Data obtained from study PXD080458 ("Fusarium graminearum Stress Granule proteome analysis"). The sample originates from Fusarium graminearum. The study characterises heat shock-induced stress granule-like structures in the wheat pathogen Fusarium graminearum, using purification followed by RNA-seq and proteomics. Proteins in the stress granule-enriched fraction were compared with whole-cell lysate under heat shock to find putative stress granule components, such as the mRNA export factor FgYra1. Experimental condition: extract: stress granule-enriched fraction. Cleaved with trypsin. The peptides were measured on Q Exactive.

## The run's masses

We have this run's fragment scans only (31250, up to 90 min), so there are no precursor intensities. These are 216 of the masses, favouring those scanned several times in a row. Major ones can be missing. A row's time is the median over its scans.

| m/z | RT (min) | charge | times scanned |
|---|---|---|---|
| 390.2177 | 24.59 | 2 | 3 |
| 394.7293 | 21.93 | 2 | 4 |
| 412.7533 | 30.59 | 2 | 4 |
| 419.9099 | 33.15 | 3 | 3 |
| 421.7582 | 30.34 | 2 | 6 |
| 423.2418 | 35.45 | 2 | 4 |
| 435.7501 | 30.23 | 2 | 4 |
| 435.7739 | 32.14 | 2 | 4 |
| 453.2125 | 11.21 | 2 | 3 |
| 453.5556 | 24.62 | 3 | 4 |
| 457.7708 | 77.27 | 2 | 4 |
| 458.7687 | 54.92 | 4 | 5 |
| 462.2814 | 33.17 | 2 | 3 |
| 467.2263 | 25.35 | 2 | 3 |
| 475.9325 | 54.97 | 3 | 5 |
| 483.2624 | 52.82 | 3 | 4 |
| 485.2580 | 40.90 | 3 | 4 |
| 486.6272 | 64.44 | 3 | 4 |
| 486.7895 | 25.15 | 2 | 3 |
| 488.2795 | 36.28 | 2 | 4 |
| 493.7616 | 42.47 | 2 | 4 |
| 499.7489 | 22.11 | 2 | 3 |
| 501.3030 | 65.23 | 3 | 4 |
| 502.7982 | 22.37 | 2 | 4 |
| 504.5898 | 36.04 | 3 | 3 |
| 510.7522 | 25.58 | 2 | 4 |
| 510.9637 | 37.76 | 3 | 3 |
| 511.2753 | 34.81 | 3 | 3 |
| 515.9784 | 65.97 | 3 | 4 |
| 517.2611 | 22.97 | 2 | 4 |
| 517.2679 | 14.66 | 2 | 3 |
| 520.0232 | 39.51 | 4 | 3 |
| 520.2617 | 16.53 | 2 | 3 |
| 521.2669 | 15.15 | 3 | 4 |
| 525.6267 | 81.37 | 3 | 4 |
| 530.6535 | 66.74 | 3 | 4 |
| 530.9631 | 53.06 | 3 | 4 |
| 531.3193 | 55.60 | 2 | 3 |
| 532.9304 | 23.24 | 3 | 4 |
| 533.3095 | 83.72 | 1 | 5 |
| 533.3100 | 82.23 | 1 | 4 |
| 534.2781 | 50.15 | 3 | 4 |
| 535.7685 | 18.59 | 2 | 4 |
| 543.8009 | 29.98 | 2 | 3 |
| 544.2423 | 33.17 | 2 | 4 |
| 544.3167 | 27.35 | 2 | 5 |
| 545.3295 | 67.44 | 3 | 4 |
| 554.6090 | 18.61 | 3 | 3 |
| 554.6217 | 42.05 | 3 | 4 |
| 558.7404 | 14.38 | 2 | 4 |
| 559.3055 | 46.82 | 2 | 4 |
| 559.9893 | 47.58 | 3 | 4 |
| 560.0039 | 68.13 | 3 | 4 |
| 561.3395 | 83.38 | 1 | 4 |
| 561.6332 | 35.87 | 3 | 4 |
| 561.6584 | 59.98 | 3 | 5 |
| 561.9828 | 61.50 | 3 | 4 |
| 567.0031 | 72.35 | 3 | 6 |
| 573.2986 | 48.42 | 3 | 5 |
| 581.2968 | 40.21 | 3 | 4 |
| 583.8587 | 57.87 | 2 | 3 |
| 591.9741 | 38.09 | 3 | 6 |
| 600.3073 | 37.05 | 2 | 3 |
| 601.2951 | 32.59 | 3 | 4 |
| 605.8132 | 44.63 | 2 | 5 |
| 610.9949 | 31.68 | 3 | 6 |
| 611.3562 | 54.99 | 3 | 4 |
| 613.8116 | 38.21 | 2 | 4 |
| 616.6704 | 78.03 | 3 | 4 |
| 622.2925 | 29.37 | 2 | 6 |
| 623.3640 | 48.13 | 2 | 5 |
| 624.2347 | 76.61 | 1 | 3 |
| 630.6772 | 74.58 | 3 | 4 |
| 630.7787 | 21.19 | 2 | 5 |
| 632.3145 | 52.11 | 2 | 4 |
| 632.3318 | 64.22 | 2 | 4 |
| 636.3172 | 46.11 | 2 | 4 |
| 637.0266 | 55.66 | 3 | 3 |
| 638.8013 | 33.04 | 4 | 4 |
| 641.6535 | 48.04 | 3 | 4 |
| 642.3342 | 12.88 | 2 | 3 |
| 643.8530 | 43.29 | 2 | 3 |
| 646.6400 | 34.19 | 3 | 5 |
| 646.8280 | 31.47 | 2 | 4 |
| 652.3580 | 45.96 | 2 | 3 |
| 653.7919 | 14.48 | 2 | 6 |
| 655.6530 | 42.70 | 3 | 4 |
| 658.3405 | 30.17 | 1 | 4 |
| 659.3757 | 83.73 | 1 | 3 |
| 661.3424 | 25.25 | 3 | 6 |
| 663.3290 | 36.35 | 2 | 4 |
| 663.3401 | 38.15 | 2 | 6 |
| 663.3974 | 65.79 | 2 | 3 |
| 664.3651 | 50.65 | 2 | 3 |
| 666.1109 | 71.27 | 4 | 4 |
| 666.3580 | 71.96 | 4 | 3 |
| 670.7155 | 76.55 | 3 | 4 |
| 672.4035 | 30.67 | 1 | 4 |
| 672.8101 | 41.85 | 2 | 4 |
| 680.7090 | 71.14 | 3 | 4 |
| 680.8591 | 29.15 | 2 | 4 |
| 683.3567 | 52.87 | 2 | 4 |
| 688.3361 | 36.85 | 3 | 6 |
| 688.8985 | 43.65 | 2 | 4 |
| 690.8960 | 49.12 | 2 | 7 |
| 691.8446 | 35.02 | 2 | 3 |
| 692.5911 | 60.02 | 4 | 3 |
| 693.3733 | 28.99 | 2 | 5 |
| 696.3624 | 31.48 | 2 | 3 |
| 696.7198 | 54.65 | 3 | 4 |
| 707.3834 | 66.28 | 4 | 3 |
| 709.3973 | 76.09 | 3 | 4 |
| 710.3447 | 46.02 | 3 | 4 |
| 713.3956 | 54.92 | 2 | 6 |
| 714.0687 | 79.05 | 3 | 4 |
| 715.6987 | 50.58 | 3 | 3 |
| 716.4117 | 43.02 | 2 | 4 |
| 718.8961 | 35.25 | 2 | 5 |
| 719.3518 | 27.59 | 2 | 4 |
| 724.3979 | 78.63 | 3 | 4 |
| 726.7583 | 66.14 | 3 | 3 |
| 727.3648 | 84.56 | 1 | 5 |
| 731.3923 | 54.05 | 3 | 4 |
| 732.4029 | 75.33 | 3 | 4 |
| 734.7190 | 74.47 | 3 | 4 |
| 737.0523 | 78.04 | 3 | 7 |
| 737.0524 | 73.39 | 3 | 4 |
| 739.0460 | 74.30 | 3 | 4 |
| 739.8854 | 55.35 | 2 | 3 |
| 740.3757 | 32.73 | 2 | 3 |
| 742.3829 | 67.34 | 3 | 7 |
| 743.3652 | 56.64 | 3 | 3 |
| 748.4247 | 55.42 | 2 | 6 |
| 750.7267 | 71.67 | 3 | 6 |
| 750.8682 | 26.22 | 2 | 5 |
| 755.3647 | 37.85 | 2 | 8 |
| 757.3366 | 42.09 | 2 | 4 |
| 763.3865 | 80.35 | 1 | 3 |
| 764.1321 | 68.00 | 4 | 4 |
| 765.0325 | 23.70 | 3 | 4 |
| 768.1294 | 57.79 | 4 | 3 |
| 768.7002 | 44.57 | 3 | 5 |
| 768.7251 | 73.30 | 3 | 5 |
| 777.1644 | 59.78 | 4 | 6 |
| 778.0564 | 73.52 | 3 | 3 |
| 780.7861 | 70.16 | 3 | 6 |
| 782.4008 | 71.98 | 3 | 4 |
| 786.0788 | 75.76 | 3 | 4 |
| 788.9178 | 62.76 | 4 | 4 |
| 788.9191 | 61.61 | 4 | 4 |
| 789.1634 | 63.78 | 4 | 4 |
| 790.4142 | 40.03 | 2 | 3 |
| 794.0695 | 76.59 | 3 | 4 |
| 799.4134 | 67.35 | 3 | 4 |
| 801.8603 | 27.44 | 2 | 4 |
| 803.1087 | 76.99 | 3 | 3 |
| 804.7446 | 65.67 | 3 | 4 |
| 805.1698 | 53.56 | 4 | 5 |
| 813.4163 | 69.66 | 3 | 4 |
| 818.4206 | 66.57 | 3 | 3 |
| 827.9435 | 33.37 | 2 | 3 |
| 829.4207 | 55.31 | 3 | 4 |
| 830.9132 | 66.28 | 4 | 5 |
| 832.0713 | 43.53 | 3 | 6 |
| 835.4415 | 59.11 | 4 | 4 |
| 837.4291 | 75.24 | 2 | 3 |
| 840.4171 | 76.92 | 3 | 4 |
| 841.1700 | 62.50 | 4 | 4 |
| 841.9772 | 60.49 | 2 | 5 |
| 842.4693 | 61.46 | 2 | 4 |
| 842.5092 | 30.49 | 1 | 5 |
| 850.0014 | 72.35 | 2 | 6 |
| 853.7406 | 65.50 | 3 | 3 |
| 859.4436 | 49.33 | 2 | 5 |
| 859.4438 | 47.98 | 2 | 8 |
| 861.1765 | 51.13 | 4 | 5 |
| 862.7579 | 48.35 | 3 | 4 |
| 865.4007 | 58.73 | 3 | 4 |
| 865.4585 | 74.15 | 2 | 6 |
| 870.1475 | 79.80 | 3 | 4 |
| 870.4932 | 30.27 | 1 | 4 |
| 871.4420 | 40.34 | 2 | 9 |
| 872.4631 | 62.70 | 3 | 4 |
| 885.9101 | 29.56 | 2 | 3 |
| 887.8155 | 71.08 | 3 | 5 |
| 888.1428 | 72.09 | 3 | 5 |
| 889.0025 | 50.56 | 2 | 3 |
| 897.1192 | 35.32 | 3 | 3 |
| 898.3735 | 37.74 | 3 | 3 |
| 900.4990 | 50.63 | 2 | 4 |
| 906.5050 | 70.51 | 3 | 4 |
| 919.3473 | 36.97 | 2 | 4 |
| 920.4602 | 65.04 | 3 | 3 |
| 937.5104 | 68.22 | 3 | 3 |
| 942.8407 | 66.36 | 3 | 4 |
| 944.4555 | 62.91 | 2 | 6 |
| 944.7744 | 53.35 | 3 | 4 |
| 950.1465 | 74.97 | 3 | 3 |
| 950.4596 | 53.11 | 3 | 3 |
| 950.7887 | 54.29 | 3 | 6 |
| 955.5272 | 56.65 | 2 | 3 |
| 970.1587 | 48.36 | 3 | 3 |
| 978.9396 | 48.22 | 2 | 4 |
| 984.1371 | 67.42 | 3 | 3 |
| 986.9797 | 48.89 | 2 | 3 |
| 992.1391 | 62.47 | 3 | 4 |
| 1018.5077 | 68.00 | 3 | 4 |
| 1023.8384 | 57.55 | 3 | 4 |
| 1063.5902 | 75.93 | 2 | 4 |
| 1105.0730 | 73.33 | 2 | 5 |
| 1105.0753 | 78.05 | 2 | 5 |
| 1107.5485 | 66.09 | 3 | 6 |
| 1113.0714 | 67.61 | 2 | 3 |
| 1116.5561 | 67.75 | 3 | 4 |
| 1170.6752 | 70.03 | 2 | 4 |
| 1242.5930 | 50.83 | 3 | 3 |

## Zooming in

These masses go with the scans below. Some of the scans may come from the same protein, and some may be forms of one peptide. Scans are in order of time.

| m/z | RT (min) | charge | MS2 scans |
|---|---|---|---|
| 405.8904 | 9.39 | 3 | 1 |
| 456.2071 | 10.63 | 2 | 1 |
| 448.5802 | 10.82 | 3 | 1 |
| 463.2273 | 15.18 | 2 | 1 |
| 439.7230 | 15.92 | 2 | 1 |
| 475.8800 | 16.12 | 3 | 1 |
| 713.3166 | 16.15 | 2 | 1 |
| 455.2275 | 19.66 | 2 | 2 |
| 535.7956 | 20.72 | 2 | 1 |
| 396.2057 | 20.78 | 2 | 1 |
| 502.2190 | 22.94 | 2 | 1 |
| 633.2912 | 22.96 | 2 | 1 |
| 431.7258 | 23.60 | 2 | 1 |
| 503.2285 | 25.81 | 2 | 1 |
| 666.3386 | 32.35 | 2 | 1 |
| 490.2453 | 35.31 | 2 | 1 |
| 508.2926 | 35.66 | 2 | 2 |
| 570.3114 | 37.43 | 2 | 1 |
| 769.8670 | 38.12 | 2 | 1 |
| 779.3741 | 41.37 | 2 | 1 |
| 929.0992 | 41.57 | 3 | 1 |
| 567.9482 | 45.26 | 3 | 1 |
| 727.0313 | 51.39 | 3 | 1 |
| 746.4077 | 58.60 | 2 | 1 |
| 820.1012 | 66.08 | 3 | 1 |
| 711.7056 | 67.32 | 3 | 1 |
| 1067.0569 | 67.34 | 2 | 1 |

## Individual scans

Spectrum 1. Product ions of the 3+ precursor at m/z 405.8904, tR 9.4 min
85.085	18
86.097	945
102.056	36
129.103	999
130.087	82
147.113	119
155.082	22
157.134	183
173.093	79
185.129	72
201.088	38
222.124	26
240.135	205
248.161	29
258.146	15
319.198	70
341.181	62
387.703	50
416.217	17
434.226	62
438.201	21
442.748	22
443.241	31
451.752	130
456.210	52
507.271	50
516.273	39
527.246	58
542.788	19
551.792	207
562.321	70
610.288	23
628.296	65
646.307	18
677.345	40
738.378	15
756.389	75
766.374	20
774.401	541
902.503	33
Match: LAEKPDKDATK - 99%
Protein: BAR domain-containing protein (FUG_LOCUS511780, A0A2H3HMQ9, Gibberella zeae)
What each peak is:
y1-H2O 129.10
L/I immonium 86.10
y7 774.40
y10 2+ 551.79
internal EK-H2O 240.14
a2 157.13
y8 2+ 451.75
y1 147.11
y1-NH3 130.09
internal AT 173.09
y7-H2O 756.39
b2 185.13
y3 319.20
y5 562.32
internal PDKDAT 628.30
y4 434.23
internal KPD 341.18
internal PDKDA 527.25
internal PDKD 456.21
y7 2+ 387.70
y9-H2O 2+ 507.27
y6 677.35
y9 2+ 516.27
internal AE 201.09
E immonium 102.06
y8 902.50
y8-NH3 2+ 443.24
y2 248.16
internal AT-H2O 155.08
y8-H2O 2+ 442.75
y10-H2O 2+ 542.79
y4-H2O 416.22
internal EK 258.15

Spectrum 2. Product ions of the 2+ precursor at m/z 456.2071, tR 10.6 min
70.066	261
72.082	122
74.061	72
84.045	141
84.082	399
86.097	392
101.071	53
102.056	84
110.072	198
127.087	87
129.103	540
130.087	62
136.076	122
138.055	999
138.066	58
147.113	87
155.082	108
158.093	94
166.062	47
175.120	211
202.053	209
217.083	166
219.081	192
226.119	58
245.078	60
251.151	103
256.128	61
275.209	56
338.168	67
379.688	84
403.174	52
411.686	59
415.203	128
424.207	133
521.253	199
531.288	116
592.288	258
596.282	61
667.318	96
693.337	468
Match: AM(ox)TASQMR - 99%
Protein: BAR domain-containing protein (FUG_LOCUS511780, A0A2H3HMQ9, Gibberella zeae)
What each peak is:
y6 693.34
y5 592.29
y1 175.12
y4 521.25
b2 219.08
Q-NH3 immonium 84.05
b2-CH4SO 155.08
y1-NH3 158.09
T immonium 74.06
y6-H2O 2+ 338.17
b3-CH4SO 256.13
y7-H2O 2+ 411.69
Q immonium 101.07

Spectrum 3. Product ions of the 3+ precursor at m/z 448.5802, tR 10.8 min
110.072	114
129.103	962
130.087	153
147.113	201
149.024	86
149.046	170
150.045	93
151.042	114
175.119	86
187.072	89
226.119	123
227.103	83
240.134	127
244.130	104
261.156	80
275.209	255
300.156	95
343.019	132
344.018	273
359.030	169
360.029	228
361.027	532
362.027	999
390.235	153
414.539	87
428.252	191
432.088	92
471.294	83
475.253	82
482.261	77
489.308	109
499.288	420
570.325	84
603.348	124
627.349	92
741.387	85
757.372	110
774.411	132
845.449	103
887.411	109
Match: KGELAAGNNVDKK - 99%
Protein: RNA helicase (FGRAMPH1_01T10513, A0A098DDK7, Gibberella zeae)
What each peak is:
y1-H2O 129.10
b5 499.29
y2 275.21
y1 147.11
b4 428.25
y3 390.24
y1-NH3 130.09
y7 774.41
y5 603.35
y4 489.31
y8 845.45
internal GEL 300.16
b7 627.35
b8 741.39
b6 570.33
y4-H2O 471.29
b5-NH3 482.26

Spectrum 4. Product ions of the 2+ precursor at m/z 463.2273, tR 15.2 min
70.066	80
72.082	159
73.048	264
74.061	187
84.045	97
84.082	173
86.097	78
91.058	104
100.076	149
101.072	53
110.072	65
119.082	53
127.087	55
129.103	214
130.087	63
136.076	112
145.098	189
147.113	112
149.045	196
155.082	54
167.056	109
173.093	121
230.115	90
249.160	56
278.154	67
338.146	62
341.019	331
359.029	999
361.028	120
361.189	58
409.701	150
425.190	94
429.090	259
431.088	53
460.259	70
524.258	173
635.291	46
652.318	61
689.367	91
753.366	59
Match: ATTQVM(ox)MK - 95%; ATTQVMM(ox)K - 5%
Protein: BAR domain-containing protein (FUG_LOCUS511780, A0A2H3HMQ9, Gibberella zeae)
What each peak is, assuming the first:
y1-H2O 129.10
a2 145.10
T immonium 74.06
y4 524.26
K-NH3 immonium 84.08
V immonium 72.08
b2 173.09
y1 147.11
Q-NH3 immonium 84.05
y3 425.19
y6-CH4SO 689.37
y4-CH4SO 460.26
y2 278.15
y1-NH3 130.09
y5 652.32
y6 753.37
y3-CH4SO 361.19
b2-H2O 155.08
Q immonium 101.07
y5-NH3 635.29

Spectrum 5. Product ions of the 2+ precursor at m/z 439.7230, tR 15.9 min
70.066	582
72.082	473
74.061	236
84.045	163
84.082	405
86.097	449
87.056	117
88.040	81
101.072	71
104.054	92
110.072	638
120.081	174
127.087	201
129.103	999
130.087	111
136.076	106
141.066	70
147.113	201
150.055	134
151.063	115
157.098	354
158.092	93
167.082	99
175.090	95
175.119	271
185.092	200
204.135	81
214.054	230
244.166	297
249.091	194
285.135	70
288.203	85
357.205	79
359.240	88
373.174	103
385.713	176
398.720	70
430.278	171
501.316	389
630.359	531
Match: TM(ox)EAAALR - 99%
Protein: BAR domain-containing protein (FUG_LOCUS511780, A0A2H3HMQ9, Gibberella zeae)
What each peak is:
y6 630.36
L/I immonium 86.10
y5 501.32
y1 175.12
a1 74.06
b2-CH4SO 185.09
b2 249.09
y4 430.28
E-H2O immonium 84.05
y1-NH3 158.09
M immonium 104.05
y3 359.24
y2 288.20

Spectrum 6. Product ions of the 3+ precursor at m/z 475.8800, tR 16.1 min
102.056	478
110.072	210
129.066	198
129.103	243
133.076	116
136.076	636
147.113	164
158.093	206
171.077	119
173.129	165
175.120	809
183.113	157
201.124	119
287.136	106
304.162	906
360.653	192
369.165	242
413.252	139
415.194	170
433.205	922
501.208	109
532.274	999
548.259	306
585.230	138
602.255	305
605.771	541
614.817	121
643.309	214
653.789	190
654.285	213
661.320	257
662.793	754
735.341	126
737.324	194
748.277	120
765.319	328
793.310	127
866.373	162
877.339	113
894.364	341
Match: TNDRDYEVEER - 99%
Protein: BAR domain-containing protein (FUG_LOCUS511780, A0A2H3HMQ9, Gibberella zeae)
What each peak is:
y4 532.27
y3 433.21
y2 304.16
y1 175.12
y10 2+ 662.79
Y immonium 136.08
y9 2+ 605.77
E immonium 102.06
b7 894.36
b6 765.32
y8 2+ 548.26
b5 602.26
y5 661.32
y5-H2O 643.31
y10-NH3 2+ 654.29
y1-NH3 158.09
a6 737.32
y10-H2O 2+ 653.79
y3-H2O 415.19
b5-NH3 585.23
b7-NH3 877.34
internal NDRD 501.21
y2-NH3 287.14

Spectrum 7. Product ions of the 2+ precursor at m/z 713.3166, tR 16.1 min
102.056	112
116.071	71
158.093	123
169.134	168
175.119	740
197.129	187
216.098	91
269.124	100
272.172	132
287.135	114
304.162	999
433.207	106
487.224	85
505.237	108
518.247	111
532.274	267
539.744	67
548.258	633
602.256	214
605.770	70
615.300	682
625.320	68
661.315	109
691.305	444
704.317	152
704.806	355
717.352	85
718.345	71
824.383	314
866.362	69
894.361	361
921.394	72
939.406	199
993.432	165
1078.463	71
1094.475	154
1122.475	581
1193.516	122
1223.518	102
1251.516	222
The same neutral mass as scan 6, at another charge and at about the same time. Recurring here: that scan's b7, y1, y2, y3, y4, y5, y8 2+ and y9 2+.
Match: TNDRDYEVEER - 99%
Protein: BAR domain-containing protein (FUG_LOCUS511780, A0A2H3HMQ9, Gibberella zeae)
What each peak is:
y2 304.16
y1 175.12
y8 2+ 548.26
b9 1122.48
b7 894.36
parent-NH3 2+ 704.81
y6 824.38
y4 532.27
b10 1251.52
b5 602.26
y7 939.41
b8 993.43
a9 1094.48
parent-H2O 2+ 704.32
y1-NH3 158.09
y9-NH3 1193.52
y2-NH3 287.14
E immonium 102.06
y5 661.32
y3 433.21
a10 1223.52
b2 216.10
b4 487.22
y7-H2O 921.39
y9 2+ 605.77
a7 866.36
y8-NH3 2+ 539.74

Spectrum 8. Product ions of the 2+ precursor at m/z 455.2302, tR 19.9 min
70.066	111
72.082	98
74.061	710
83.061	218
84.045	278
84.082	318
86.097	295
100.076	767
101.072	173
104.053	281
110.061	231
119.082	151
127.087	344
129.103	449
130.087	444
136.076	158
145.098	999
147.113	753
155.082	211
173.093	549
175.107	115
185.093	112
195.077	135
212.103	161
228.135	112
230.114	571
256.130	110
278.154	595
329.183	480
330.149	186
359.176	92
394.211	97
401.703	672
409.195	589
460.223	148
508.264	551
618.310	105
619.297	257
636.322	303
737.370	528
Relative to scan 4, this peptide measures about 15.99 Da lighter. Shared peaks include that scan's b2, y1 and y2. Shifted by that mass: that scan's y3 to 409.20, y4 to 508.26, y5 to 636.32, y6 to 737.37.
Match: ATTQVMMK - 99%
Protein: BAR domain-containing protein (FUG_LOCUS511780, A0A2H3HMQ9, Gibberella zeae)
What each peak is:
a2 145.10
y1 147.11
T immonium 74.06
y2 278.15
y3 409.20
internal TQ 230.11
y4 508.26
b2 173.09
y6 737.37
internal TQV 329.18
y1-H2O 129.10
y1-NH3 130.09
K-NH3 immonium 84.08
y5 636.32
M immonium 104.05
Q-NH3 immonium 84.05
y5-NH3 619.30
b2-H2O 155.08
Q immonium 101.07
internal TQ-H2O 212.10
internal TQVM 460.22
internal QV 228.14
b3-H2O 256.13
V immonium 72.08
internal QVM 359.18

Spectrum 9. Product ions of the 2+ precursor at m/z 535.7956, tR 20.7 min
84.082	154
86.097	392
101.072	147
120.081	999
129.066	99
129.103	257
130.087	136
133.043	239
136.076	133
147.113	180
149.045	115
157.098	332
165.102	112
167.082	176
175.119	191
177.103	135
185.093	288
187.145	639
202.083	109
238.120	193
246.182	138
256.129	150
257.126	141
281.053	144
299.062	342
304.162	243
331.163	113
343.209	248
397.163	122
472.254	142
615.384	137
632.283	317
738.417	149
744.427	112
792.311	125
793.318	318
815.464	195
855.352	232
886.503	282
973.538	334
Match: unassigned

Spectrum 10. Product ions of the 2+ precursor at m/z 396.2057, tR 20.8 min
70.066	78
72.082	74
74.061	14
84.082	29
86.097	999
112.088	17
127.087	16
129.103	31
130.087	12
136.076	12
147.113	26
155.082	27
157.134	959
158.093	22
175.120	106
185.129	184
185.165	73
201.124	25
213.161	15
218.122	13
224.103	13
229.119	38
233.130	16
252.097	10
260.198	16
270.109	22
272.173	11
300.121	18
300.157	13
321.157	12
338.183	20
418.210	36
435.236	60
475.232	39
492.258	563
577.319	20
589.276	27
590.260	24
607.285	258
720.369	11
Match: ALDGPYR - 99%
Protein: BAR domain-containing protein (FUG_LOCUS511780, A0A2H3HMQ9, Gibberella zeae)
What each peak is:
L/I immonium 86.10
a2 157.13
y4 492.26
y5 607.29
b2 185.13
y1 175.12
P immonium 70.07
y3 435.24
y4-NH3 475.23
internal LD 229.12
y3-NH3 418.21
y5-H2O 589.28
internal GP 155.08
internal LD-CO 201.12
y5-NH3 590.26
y1-NH3 158.09
internal DGP 270.11
y2 338.18
R-NH3 immonium 112.09
internal GP-CO 127.09
b3 300.16
Y immonium 136.08
y2-NH3 321.16
y6 720.37

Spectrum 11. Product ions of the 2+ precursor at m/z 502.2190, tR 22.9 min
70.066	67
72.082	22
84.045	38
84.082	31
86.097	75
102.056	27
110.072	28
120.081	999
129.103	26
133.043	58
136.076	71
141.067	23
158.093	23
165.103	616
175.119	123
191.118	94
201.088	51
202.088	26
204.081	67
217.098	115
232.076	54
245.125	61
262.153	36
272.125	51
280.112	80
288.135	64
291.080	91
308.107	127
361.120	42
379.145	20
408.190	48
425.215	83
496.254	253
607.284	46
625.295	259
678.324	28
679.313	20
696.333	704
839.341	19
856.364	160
Match: FC(cam)AEAYSR - 99%
Protein: BAR domain-containing protein (FUG_LOCUS511780, A0A2H3HMQ9, Gibberella zeae)
What each peak is:
F immonium 120.08
y6 696.33
y5 625.30
y4 496.25
y7 856.36
b2 308.11
y1 175.12
y3 425.22
a2 280.11
Y immonium 136.08
internal C(cam)A-CO 204.08
y2-NH3 245.13
C(cam) immonium 133.04
internal C(cam)A 232.08
internal AEA 272.13
internal AE 201.09
y3-NH3 408.19
y5-H2O 607.28
internal C(cam)AE 361.12
E-H2O immonium 84.05
y2 262.15
y6-H2O 678.32
E immonium 102.06
y1-NH3 158.09
y6-NH3 679.31
b3 379.15
y7-NH3 839.34

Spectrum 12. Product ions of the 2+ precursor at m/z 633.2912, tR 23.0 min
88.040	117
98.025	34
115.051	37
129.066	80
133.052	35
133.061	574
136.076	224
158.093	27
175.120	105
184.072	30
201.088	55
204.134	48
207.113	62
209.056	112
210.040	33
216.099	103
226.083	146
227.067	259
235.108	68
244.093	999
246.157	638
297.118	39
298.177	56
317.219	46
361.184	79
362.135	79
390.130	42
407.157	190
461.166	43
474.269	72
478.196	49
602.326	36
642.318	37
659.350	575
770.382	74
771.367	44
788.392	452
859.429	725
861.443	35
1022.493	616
Match: DQYAEGQLDAR - 99%
Protein: BAR domain-containing protein (FUG_LOCUS511780, A0A2H3HMQ9, Gibberella zeae)
What each peak is:
b2 244.09
y8 859.43
y2 246.16
y9 1022.49
y6 659.35
y7 788.39
b2-NH3 227.07
Y immonium 136.08
b3 407.16
b2-H2O 226.08
a1 88.04
y1 175.12
a2 216.10
y3 361.18
y7-H2O 770.38
y4 474.27
internal YA 235.11
internal YA-CO 207.11
internal AE 201.09
b4 478.20
y7-NH3 771.37
b4-NH3 461.17
b3-NH3 390.13
y6-NH3 642.32
y5 602.33
y1-NH3 158.09

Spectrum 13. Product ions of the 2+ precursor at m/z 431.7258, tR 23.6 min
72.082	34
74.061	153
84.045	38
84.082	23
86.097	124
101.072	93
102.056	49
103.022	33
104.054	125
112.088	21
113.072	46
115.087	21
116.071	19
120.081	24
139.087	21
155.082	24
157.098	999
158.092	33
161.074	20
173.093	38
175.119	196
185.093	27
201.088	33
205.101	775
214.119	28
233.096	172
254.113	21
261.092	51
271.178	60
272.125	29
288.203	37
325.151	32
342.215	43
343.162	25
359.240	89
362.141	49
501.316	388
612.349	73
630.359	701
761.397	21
Relative to scan 5, the neutral mass is about 15.99 Da lighter. Recurring here: that scan's y1, y2, y3, y5 and y6. Moved by the same mass: that scan's b2 to 233.10.
Match: TMEAAALR - 99%
Protein: BAR domain-containing protein (FUG_LOCUS511780, A0A2H3HMQ9, Gibberella zeae)
What each peak is:
a2 205.10
y6 630.36
y5 501.32
y1 175.12
b2 233.10
a1 74.06
M immonium 104.05
L/I immonium 86.10
y3 359.24
y6-H2O 612.35
y2-NH3 271.18
internal ME 261.09
E immonium 102.06
b3 362.14
y3-NH3 342.22
E-H2O immonium 84.05
internal EA-CO 173.09
y2 288.20
internal EA 201.09
y1-NH3 158.09
internal EAA 272.13
internal AAA 214.12
internal EAAA 343.16
y7 761.40
internal EAA-H2O 254.11
R-NH3 immonium 112.09

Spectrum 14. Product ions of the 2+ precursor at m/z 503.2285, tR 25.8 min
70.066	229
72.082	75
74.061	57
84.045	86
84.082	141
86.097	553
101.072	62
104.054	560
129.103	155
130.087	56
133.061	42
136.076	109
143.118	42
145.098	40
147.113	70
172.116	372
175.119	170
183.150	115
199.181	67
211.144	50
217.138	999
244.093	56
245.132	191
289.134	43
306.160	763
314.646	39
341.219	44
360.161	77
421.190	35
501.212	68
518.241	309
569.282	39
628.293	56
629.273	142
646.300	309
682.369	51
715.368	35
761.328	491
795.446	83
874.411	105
Match: MLDQPDMR - 99%
Protein: RNA helicase (FGRAMPH1_01T10513, A0A098DDK7, Gibberella zeae)
What each peak is:
a2 217.14
y2 306.16
M immonium 104.05
L/I immonium 86.10
y6 761.33
y4 518.24
y5 646.30
P immonium 70.07
b2 245.13
y1 175.12
y5-NH3 629.27
y7 874.41
Q-NH3 immonium 84.05
b3 360.16
y4-NH3 501.21
Q immonium 101.07
internal DQ 244.09
y5-H2O 628.29
y2-NH3 289.13
y5-H2O 2+ 314.65
y3 421.19

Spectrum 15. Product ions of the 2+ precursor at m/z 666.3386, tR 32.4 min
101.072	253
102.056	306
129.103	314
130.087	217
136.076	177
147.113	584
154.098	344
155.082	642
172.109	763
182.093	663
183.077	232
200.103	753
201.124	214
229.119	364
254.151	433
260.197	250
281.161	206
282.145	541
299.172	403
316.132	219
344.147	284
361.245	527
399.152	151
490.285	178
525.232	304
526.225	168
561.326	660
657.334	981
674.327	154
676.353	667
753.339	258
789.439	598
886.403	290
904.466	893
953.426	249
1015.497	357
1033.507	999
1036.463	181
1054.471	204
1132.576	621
Match: QAVEDLDAETIK - 99%
Protein: BAR domain-containing protein (FUG_LOCUS511780, A0A2H3HMQ9, Gibberella zeae)
What each peak is:
y9 1033.51
parent-H2O 2+ 657.33
y8 904.47
a2 172.11
b2 200.10
y6 676.35
b2-H2O 182.09
y5 561.33
y10 1132.58
y7 789.44
y1 147.11
b3-NH3 282.15
y3 361.25
b3 299.17
internal VE 229.12
y9-H2O 1015.50
y1-H2O 129.10
E immonium 102.06
b5-H2O 525.23
internal VED 344.15
b7-H2O 753.34
a1 101.07
y2 260.20
b9-H2O 953.43
b2-NH3 183.08
y1-NH3 130.09
internal VE-CO 201.12
b3-H2O 281.16
b10-H2O 1054.47
y4 490.29

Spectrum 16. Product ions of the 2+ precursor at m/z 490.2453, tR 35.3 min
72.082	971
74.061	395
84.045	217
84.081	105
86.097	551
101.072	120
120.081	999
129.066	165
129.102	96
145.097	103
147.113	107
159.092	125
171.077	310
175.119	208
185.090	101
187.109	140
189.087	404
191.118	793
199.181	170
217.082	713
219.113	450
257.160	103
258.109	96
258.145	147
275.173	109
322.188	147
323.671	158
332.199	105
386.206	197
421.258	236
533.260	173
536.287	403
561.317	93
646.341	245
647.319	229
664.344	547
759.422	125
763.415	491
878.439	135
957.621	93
Match: TDVQDVFR - 99%
Protein: RNA helicase (FGRAMPH1_01T10513, A0A098DDK7, Gibberella zeae)
What each peak is:
F immonium 120.08
V immonium 72.08
b2 217.08
y5 664.34
y6 763.42
a2 189.09
y4 536.29
a1 74.06
y5-H2O 646.34
y3 421.26
y5-NH3 647.32
Q-NH3 immonium 84.05
y1 175.12
y5-H2O 2+ 323.67
y2 322.19
y7 878.44
Q immonium 101.07

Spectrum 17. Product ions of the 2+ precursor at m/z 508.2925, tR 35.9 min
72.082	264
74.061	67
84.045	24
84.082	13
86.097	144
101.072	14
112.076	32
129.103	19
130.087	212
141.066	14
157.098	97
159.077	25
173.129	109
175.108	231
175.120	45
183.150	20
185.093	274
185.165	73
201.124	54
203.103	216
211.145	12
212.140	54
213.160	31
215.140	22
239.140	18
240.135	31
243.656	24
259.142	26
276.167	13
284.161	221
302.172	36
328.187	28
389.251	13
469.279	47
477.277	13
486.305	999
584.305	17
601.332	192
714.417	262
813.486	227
Match: TTVLDPITR - 99%
Protein: BAR domain-containing protein (FUG_LOCUS511780, A0A2H3HMQ9, Gibberella zeae)
What each peak is:
y4 486.31
b2-H2O 185.09
V immonium 72.08
y6 714.42
a2 175.11
y7 813.49
b3-H2O 284.16
b2 203.10
y5 601.33
L/I immonium 86.10
internal TV-CO 173.13
internal VL-CO 185.17
a1 74.06
internal TV 201.12
y4-NH3 469.28
y1 175.12
b3 302.17
internal VL 213.16
internal VLD 328.19
y2-NH3 259.14
y4 2+ 243.66
internal IT 215.14
internal PI-CO 183.15
y5-NH3 584.31
y2 276.17
y3 389.25
internal PI 211.15

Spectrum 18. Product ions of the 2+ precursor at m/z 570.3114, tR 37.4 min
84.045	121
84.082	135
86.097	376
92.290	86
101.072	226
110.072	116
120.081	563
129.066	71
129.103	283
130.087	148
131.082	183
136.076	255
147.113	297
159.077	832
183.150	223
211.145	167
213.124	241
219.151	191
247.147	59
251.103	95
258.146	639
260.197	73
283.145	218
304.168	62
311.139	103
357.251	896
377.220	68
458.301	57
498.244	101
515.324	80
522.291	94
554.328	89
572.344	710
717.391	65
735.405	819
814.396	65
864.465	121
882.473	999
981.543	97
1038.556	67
Match: TGVFYGGTPIK - 90%
Protein: RNA helicase (FGRAMPH1_01T10513, A0A098DDK7, Gibberella zeae)
What each peak is:
y8 882.47
y3 357.25
b2 159.08
y7 735.41
y6 572.34
b3 258.15
F immonium 120.08
L/I immonium 86.10
y1 147.11
y1-H2O 129.10
Y immonium 136.08
internal PI-CO 183.15
internal FY-CO 283.15
internal VF-CO 219.15
a2 131.08
internal PI 211.15
y1-NH3 130.09
K-NH3 immonium 84.08
y8-H2O 864.47
internal FY 311.14
y9 981.54
y6-H2O 554.33
y5 515.32
y2 260.20
y10 1038.56
y7-H2O 717.39
internal GVF 304.17
internal VF 247.15
y4 458.30

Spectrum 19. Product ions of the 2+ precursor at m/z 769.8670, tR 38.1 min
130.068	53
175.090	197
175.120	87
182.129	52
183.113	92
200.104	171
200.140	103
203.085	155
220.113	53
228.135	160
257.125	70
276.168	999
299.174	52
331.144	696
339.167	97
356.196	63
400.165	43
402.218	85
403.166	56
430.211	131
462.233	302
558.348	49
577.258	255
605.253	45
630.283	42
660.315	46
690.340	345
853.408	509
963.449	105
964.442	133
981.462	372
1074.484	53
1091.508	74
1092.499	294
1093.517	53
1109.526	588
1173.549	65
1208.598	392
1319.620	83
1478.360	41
Match: MAQVQQYLDADTR - 99%
Protein: BAR domain-containing protein (FUG_LOCUS511780, A0A2H3HMQ9, Gibberella zeae)
What each peak is:
y2 276.17
b3 331.14
y9 1109.53
y7 853.41
y10 1208.60
y8 981.46
y6 690.34
y4 462.23
y9-NH3 1092.50
y5 577.26
a2 175.09
internal AQ 200.10
internal QV 228.14
b2 203.09
y8-NH3 964.44
b4 430.21
y8-H2O 963.45
internal QV-CO 200.14
y1 175.12
a4 402.22
y11-NH3 1319.62
y9-H2O 1091.51
internal QQ 257.13
internal QVQ 356.20
internal AQV 299.17
y11-NH3 2+ 660.32

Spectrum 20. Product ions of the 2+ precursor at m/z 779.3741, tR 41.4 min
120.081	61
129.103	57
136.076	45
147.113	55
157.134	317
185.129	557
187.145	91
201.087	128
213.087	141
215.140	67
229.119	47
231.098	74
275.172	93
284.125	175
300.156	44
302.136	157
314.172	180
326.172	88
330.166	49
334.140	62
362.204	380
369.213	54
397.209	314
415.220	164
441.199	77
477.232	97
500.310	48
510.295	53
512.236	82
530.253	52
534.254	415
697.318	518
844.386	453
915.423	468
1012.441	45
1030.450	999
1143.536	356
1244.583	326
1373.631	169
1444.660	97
Match: IAETIDAFYGDSGAK - 99%
Protein: BAR domain-containing protein (FUG_LOCUS511780, A0A2H3HMQ9, Gibberella zeae)
What each peak is:
y10 1030.45
b2 185.13
y7 697.32
y9 915.42
y8 844.39
y6 534.25
y4 362.20
y11 1143.54
y12 1244.58
a2 157.13
b4-H2O 397.21
b3 314.17
internal AET-H2O 284.13
y13 1373.63
b4 415.22
internal AET 302.14
internal ET-H2O 213.09
internal AE 201.09
y5 477.23
y14 1444.66
y3 275.17
internal TI-CO 187.15
internal ET 231.10
internal TI 215.14
internal DAF 334.14
F immonium 120.08
y1-H2O 129.10
y1 147.11
b5-H2O 510.30
internal TID 330.17
internal ID 229.12
Y immonium 136.08
y10-H2O 1012.44
internal IDA 300.16

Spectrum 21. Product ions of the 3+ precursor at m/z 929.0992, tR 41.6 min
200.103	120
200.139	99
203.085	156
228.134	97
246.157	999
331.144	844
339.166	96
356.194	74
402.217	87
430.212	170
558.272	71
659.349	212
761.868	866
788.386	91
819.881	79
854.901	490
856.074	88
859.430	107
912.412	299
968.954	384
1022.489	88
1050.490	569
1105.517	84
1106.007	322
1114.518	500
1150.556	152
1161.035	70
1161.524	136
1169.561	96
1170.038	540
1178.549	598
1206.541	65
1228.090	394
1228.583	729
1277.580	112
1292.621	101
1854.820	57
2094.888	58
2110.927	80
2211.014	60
Against scan 19, this peptide measures about 1246.56 Da heavier. Shared peaks include scan 19's b2, b3 and b4.
Match: MAQVQQYLDADTRDQYAEGQLDAR - 99%
Protein: BAR domain-containing protein (FUG_LOCUS511780, A0A2H3HMQ9, Gibberella zeae)
What each peak is:
y2 246.16
y13 2+ 761.87
b3 331.14
y21 2+ M+1 1228.58
y20 2+ 1178.55
y18 2+ 1050.49
y20-NH3 2+ 1170.04
y19 2+ 1114.52
y15 2+ 854.90
y21 2+ 1228.09
y17 2+ 968.95
y19-NH3 2+ 1106.01
y16 2+ 912.41
y6 659.35
b4 430.21
b2 203.09
y10 1150.56
internal AQ 200.10
y8 859.43
internal QV-CO 200.14
internal QV 228.13
y7 788.39
y9 1022.49
a4 402.22
y19-H2O 2+ 1105.52
internal QVQ 356.19
b5 558.27
y19-NH3 2211.01

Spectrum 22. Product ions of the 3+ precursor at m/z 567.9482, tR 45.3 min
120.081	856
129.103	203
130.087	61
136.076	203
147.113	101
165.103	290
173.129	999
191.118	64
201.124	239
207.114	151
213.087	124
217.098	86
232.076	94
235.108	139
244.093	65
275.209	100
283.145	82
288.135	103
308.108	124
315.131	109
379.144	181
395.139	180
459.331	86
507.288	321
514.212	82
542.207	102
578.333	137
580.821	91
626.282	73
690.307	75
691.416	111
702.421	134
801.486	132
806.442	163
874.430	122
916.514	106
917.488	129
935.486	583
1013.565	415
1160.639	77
Match: FC(cam)AYFPDVNEAIKK - 99%
Protein: BAR domain-containing protein (FUG_LOCUS511780, A0A2H3HMQ9, Gibberella zeae)
What each peak is:
F immonium 120.08
y9 1013.57
y9 2+ 507.29
y1-H2O 129.10
Y immonium 136.08
b3 379.14
internal C(cam)AY 395.14
internal AY-CO 207.11
internal AY 235.11
y6 702.42
y7 801.49
b2 308.11
internal PD 213.09
internal NEA 315.13
y8 916.51
b4 542.21
y1 147.11
y2 275.21
internal C(cam)A 232.08
y10 2+ 580.82
y4 459.33
a4 514.21
y10 1160.64
internal PDVNEA 626.28
internal NE 244.09
y1-NH3 130.09

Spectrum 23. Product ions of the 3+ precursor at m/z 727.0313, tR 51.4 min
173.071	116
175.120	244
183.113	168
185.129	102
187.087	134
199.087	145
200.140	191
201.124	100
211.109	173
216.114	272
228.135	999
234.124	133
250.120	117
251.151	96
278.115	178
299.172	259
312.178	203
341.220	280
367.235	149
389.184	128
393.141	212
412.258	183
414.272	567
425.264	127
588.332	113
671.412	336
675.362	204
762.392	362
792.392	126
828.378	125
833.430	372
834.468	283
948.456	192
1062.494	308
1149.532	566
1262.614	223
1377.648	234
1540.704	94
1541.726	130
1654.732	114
Match: INLAINYDLSNDASSYLHR - 99%
Protein: RNA helicase (FGRAMPH1_01T10513, A0A098DDK7, Gibberella zeae)
What each peak is:
b2 228.14
y10 1149.53
y7 833.43
y6 762.39
y9 1062.49
b3 341.22
internal NLA 299.17
y1 175.12
y12 1377.65
y11 1262.61
internal NYD 393.14
y5 675.36
y2 312.18
y8 948.46
a2 200.14
b4 412.26
internal NY 278.12
b2-NH3 211.11
internal LS-H2O 183.11
y3 425.26
internal NY-CO 250.12
y4 588.33
internal LA 185.13
internal LS 201.12
internal LH 251.15
y13 1540.70

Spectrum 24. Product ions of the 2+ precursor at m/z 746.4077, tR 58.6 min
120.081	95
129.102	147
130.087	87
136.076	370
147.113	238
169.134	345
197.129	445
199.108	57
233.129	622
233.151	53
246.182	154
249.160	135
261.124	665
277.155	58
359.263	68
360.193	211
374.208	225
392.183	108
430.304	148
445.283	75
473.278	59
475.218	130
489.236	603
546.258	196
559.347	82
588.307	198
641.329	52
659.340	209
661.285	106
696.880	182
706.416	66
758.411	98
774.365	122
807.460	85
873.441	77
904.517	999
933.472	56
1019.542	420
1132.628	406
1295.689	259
Match: VPYLDPTFEALVK - 99%
Protein: BAR domain-containing protein (FUG_LOCUS511780, A0A2H3HMQ9, Gibberella zeae)
What each peak is:
y8 904.52
internal PY 261.12
internal PY-CO 233.13
internal PYLD 489.24
b2 197.13
y9 1019.54
y10 1132.63
Y immonium 136.08
a2 169.13
y11 1295.69
y1 147.11
internal PYL 374.21
b3 360.19
internal PTFEAL 659.34
b5 588.31
internal PTFEA 546.26
y12 2+ 696.88
y2 246.18
y4 430.30
y1-H2O 129.10
internal YL-CO 249.16
internal PTFE 475.22
internal YLD 392.18
F immonium 120.08
y1-NH3 130.09
y7 807.46
y5 559.35
a4 445.28
y3 359.26
y6 706.42
b4 473.28
internal YL 277.16
internal PT 199.11
b8 933.47

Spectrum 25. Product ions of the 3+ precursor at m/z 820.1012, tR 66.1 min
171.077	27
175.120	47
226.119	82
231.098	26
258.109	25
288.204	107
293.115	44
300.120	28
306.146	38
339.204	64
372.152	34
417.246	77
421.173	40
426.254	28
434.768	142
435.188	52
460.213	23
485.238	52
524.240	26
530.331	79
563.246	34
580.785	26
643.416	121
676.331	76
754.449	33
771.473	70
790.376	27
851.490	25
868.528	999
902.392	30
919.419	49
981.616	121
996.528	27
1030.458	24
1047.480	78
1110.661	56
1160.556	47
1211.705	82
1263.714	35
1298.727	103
Match: AAYEQLNEQLSTELPQLIELR - 99%
Protein: BAR domain-containing protein (FUG_LOCUS511780, A0A2H3HMQ9, Gibberella zeae)
What each peak is:
y7 868.53
y7 2+ 434.77
y8 981.62
y5 643.42
y2 288.20
y11 1298.73
y10 1211.71
internal PQ 226.12
y4 530.33
b9 1047.48
y3 417.25
b6 676.33
y6 771.47
internal LPQ 339.20
y9 1110.66
b4 435.19
internal EQLN 485.24
b8 919.42
b10 1160.56
y1 175.12
internal YE 293.12
internal YEQ 421.17
b3 306.15
internal NEQ 372.15
b5 563.25
y6-NH3 754.45
b8-NH3 902.39
y7-NH3 2+ 426.25
b7 790.38
internal TE 231.10
internal EQ 258.11
b9-NH3 1030.46

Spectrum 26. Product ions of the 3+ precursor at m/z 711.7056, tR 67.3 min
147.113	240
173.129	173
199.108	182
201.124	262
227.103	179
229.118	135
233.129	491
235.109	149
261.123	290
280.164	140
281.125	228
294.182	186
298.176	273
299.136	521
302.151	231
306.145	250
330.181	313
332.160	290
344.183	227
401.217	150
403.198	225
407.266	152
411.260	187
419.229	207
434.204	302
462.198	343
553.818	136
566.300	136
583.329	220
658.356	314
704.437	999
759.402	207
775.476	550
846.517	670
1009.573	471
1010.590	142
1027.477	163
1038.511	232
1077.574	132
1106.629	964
Match: LSFAFPSNYPYAAPTVLFK - 99%
Protein: Ubiquitin-conjugating enzyme E2 2 (FUG_LOCUS289734, A0A2H3FUL6, Gibberella zeae)
What each peak is:
y6 704.44
y10 1106.63
y8 846.52
y7 775.48
internal PSN 299.14
internal YP-CO 233.13
y9 1009.57
internal PSNY 462.20
b3-H2O 330.18
internal YP 261.12
internal FPS 332.16
internal PTV 298.18
b2 201.12
internal SFA 306.15
y1 147.11
internal PSN-H2O 281.13
internal AFPS 403.20
b4 419.23
internal PTVL 411.26
y2 294.18
internal PT 199.11
a2 173.13
y3 407.27
b4-H2O 401.22
internal SF 235.11
y10 2+ 553.82
b5 566.30

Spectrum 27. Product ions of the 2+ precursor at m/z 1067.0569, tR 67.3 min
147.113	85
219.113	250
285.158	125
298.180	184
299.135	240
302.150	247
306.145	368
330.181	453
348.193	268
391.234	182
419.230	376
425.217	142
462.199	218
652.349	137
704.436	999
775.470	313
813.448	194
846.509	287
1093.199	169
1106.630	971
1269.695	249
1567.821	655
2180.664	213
Same neutral mass as scan 26, in a different charge state and at about the same time. The peaks in common include scan 26's b4, y1, y6, y7, y8 and y10.
Match: LSFAFPSNYPYAAPTVLFK - 99%
Protein: Ubiquitin-conjugating enzyme E2 2 (FUG_LOCUS289734, A0A2H3FUL6, Gibberella zeae)
What each peak is:
y6 704.44
y10 1106.63
y14 1567.82
b3-H2O 330.18
b4 419.23
internal SFA 306.15
y7 775.47
y8 846.51
b3 348.19
internal FA 219.11
y11 1269.70
internal PSN 299.14
internal PSNY 462.20
internal PTV 298.18
a4 391.23
y1 147.11

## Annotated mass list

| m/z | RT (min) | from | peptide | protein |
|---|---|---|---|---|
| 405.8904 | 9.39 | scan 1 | LAEKPDKDATK | BAR domain-containing protein (A0A2H3HMQ9) |
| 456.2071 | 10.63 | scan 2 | AM(ox)TASQMR | BAR domain-containing protein (A0A2H3HMQ9) |
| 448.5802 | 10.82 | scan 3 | KGELAAGNNVDKK | RNA helicase (A0A098DDK7) |
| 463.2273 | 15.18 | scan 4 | ATTQVM(ox)MK (site uncertain) | BAR domain-containing protein (A0A2H3HMQ9) |
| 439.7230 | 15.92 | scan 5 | TM(ox)EAAALR | BAR domain-containing protein (A0A2H3HMQ9) |
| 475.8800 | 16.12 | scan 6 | TNDRDYEVEER | BAR domain-containing protein (A0A2H3HMQ9) |
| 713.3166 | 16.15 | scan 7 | TNDRDYEVEER | BAR domain-containing protein (A0A2H3HMQ9) |
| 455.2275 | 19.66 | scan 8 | ATTQVMMK | BAR domain-containing protein (A0A2H3HMQ9) |
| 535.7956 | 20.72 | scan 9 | unlabelled | - |
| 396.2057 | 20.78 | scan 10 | ALDGPYR | BAR domain-containing protein (A0A2H3HMQ9) |
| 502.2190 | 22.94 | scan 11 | FC(cam)AEAYSR | BAR domain-containing protein (A0A2H3HMQ9) |
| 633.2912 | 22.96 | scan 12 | DQYAEGQLDAR | BAR domain-containing protein (A0A2H3HMQ9) |
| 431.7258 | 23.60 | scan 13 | TMEAAALR | BAR domain-containing protein (A0A2H3HMQ9) |
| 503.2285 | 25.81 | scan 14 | MLDQPDMR | RNA helicase (A0A098DDK7) |
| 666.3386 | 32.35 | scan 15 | QAVEDLDAETIK | BAR domain-containing protein (A0A2H3HMQ9) |
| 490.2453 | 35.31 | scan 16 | TDVQDVFR | RNA helicase (A0A098DDK7) |
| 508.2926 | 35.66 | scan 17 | TTVLDPITR | BAR domain-containing protein (A0A2H3HMQ9) |
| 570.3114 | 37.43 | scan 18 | TGVFYGGTPIK | RNA helicase (A0A098DDK7) |
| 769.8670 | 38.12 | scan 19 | MAQVQQYLDADTR | BAR domain-containing protein (A0A2H3HMQ9) |
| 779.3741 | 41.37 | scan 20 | IAETIDAFYGDSGAK | BAR domain-containing protein (A0A2H3HMQ9) |
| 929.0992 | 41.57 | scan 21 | MAQVQQYLDADTRDQYAEGQLDAR | BAR domain-containing protein (A0A2H3HMQ9) |
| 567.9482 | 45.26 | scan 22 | FC(cam)AYFPDVNEAIKK | BAR domain-containing protein (A0A2H3HMQ9) |
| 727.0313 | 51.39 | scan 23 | INLAINYDLSNDASSYLHR | RNA helicase (A0A098DDK7) |
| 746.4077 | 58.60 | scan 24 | VPYLDPTFEALVK | BAR domain-containing protein (A0A2H3HMQ9) |
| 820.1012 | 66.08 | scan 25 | AAYEQLNEQLSTELPQLIELR | BAR domain-containing protein (A0A2H3HMQ9) |
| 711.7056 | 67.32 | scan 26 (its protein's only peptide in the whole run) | LSFAFPSNYPYAAPTVLFK | Ubiquitin-conjugating enzyme E2 2 (A0A2H3FUL6) (rests on one peptide) |
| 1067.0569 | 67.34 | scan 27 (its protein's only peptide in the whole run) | LSFAFPSNYPYAAPTVLFK | Ubiquitin-conjugating enzyme E2 2 (A0A2H3FUL6) (rests on one peptide) |

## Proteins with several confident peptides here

- Scans 1, 2, 4, 5, 6, 7, 8, 10, 11, 12, 13, 15, 17, 19, 20, 21, 22, 24 and 25: 16 peptides of BAR domain-containing protein (FUG_LOCUS511780, A0A2H3HMQ9, Gibberella zeae). These scans cover residues 13-20, 27-37, 41-48, 62-84, 93-134, 152-162, 175-208 and 213-244 of its 261 residues.
- Scans 3, 14, 16, 18 and 23: 5 peptides of RNA helicase (FGRAMPH1_01T10513, A0A098DDK7, Gibberella zeae). These scans cover residues 29-41, 272-282, 330-345 and 485-503 of its 556 residues.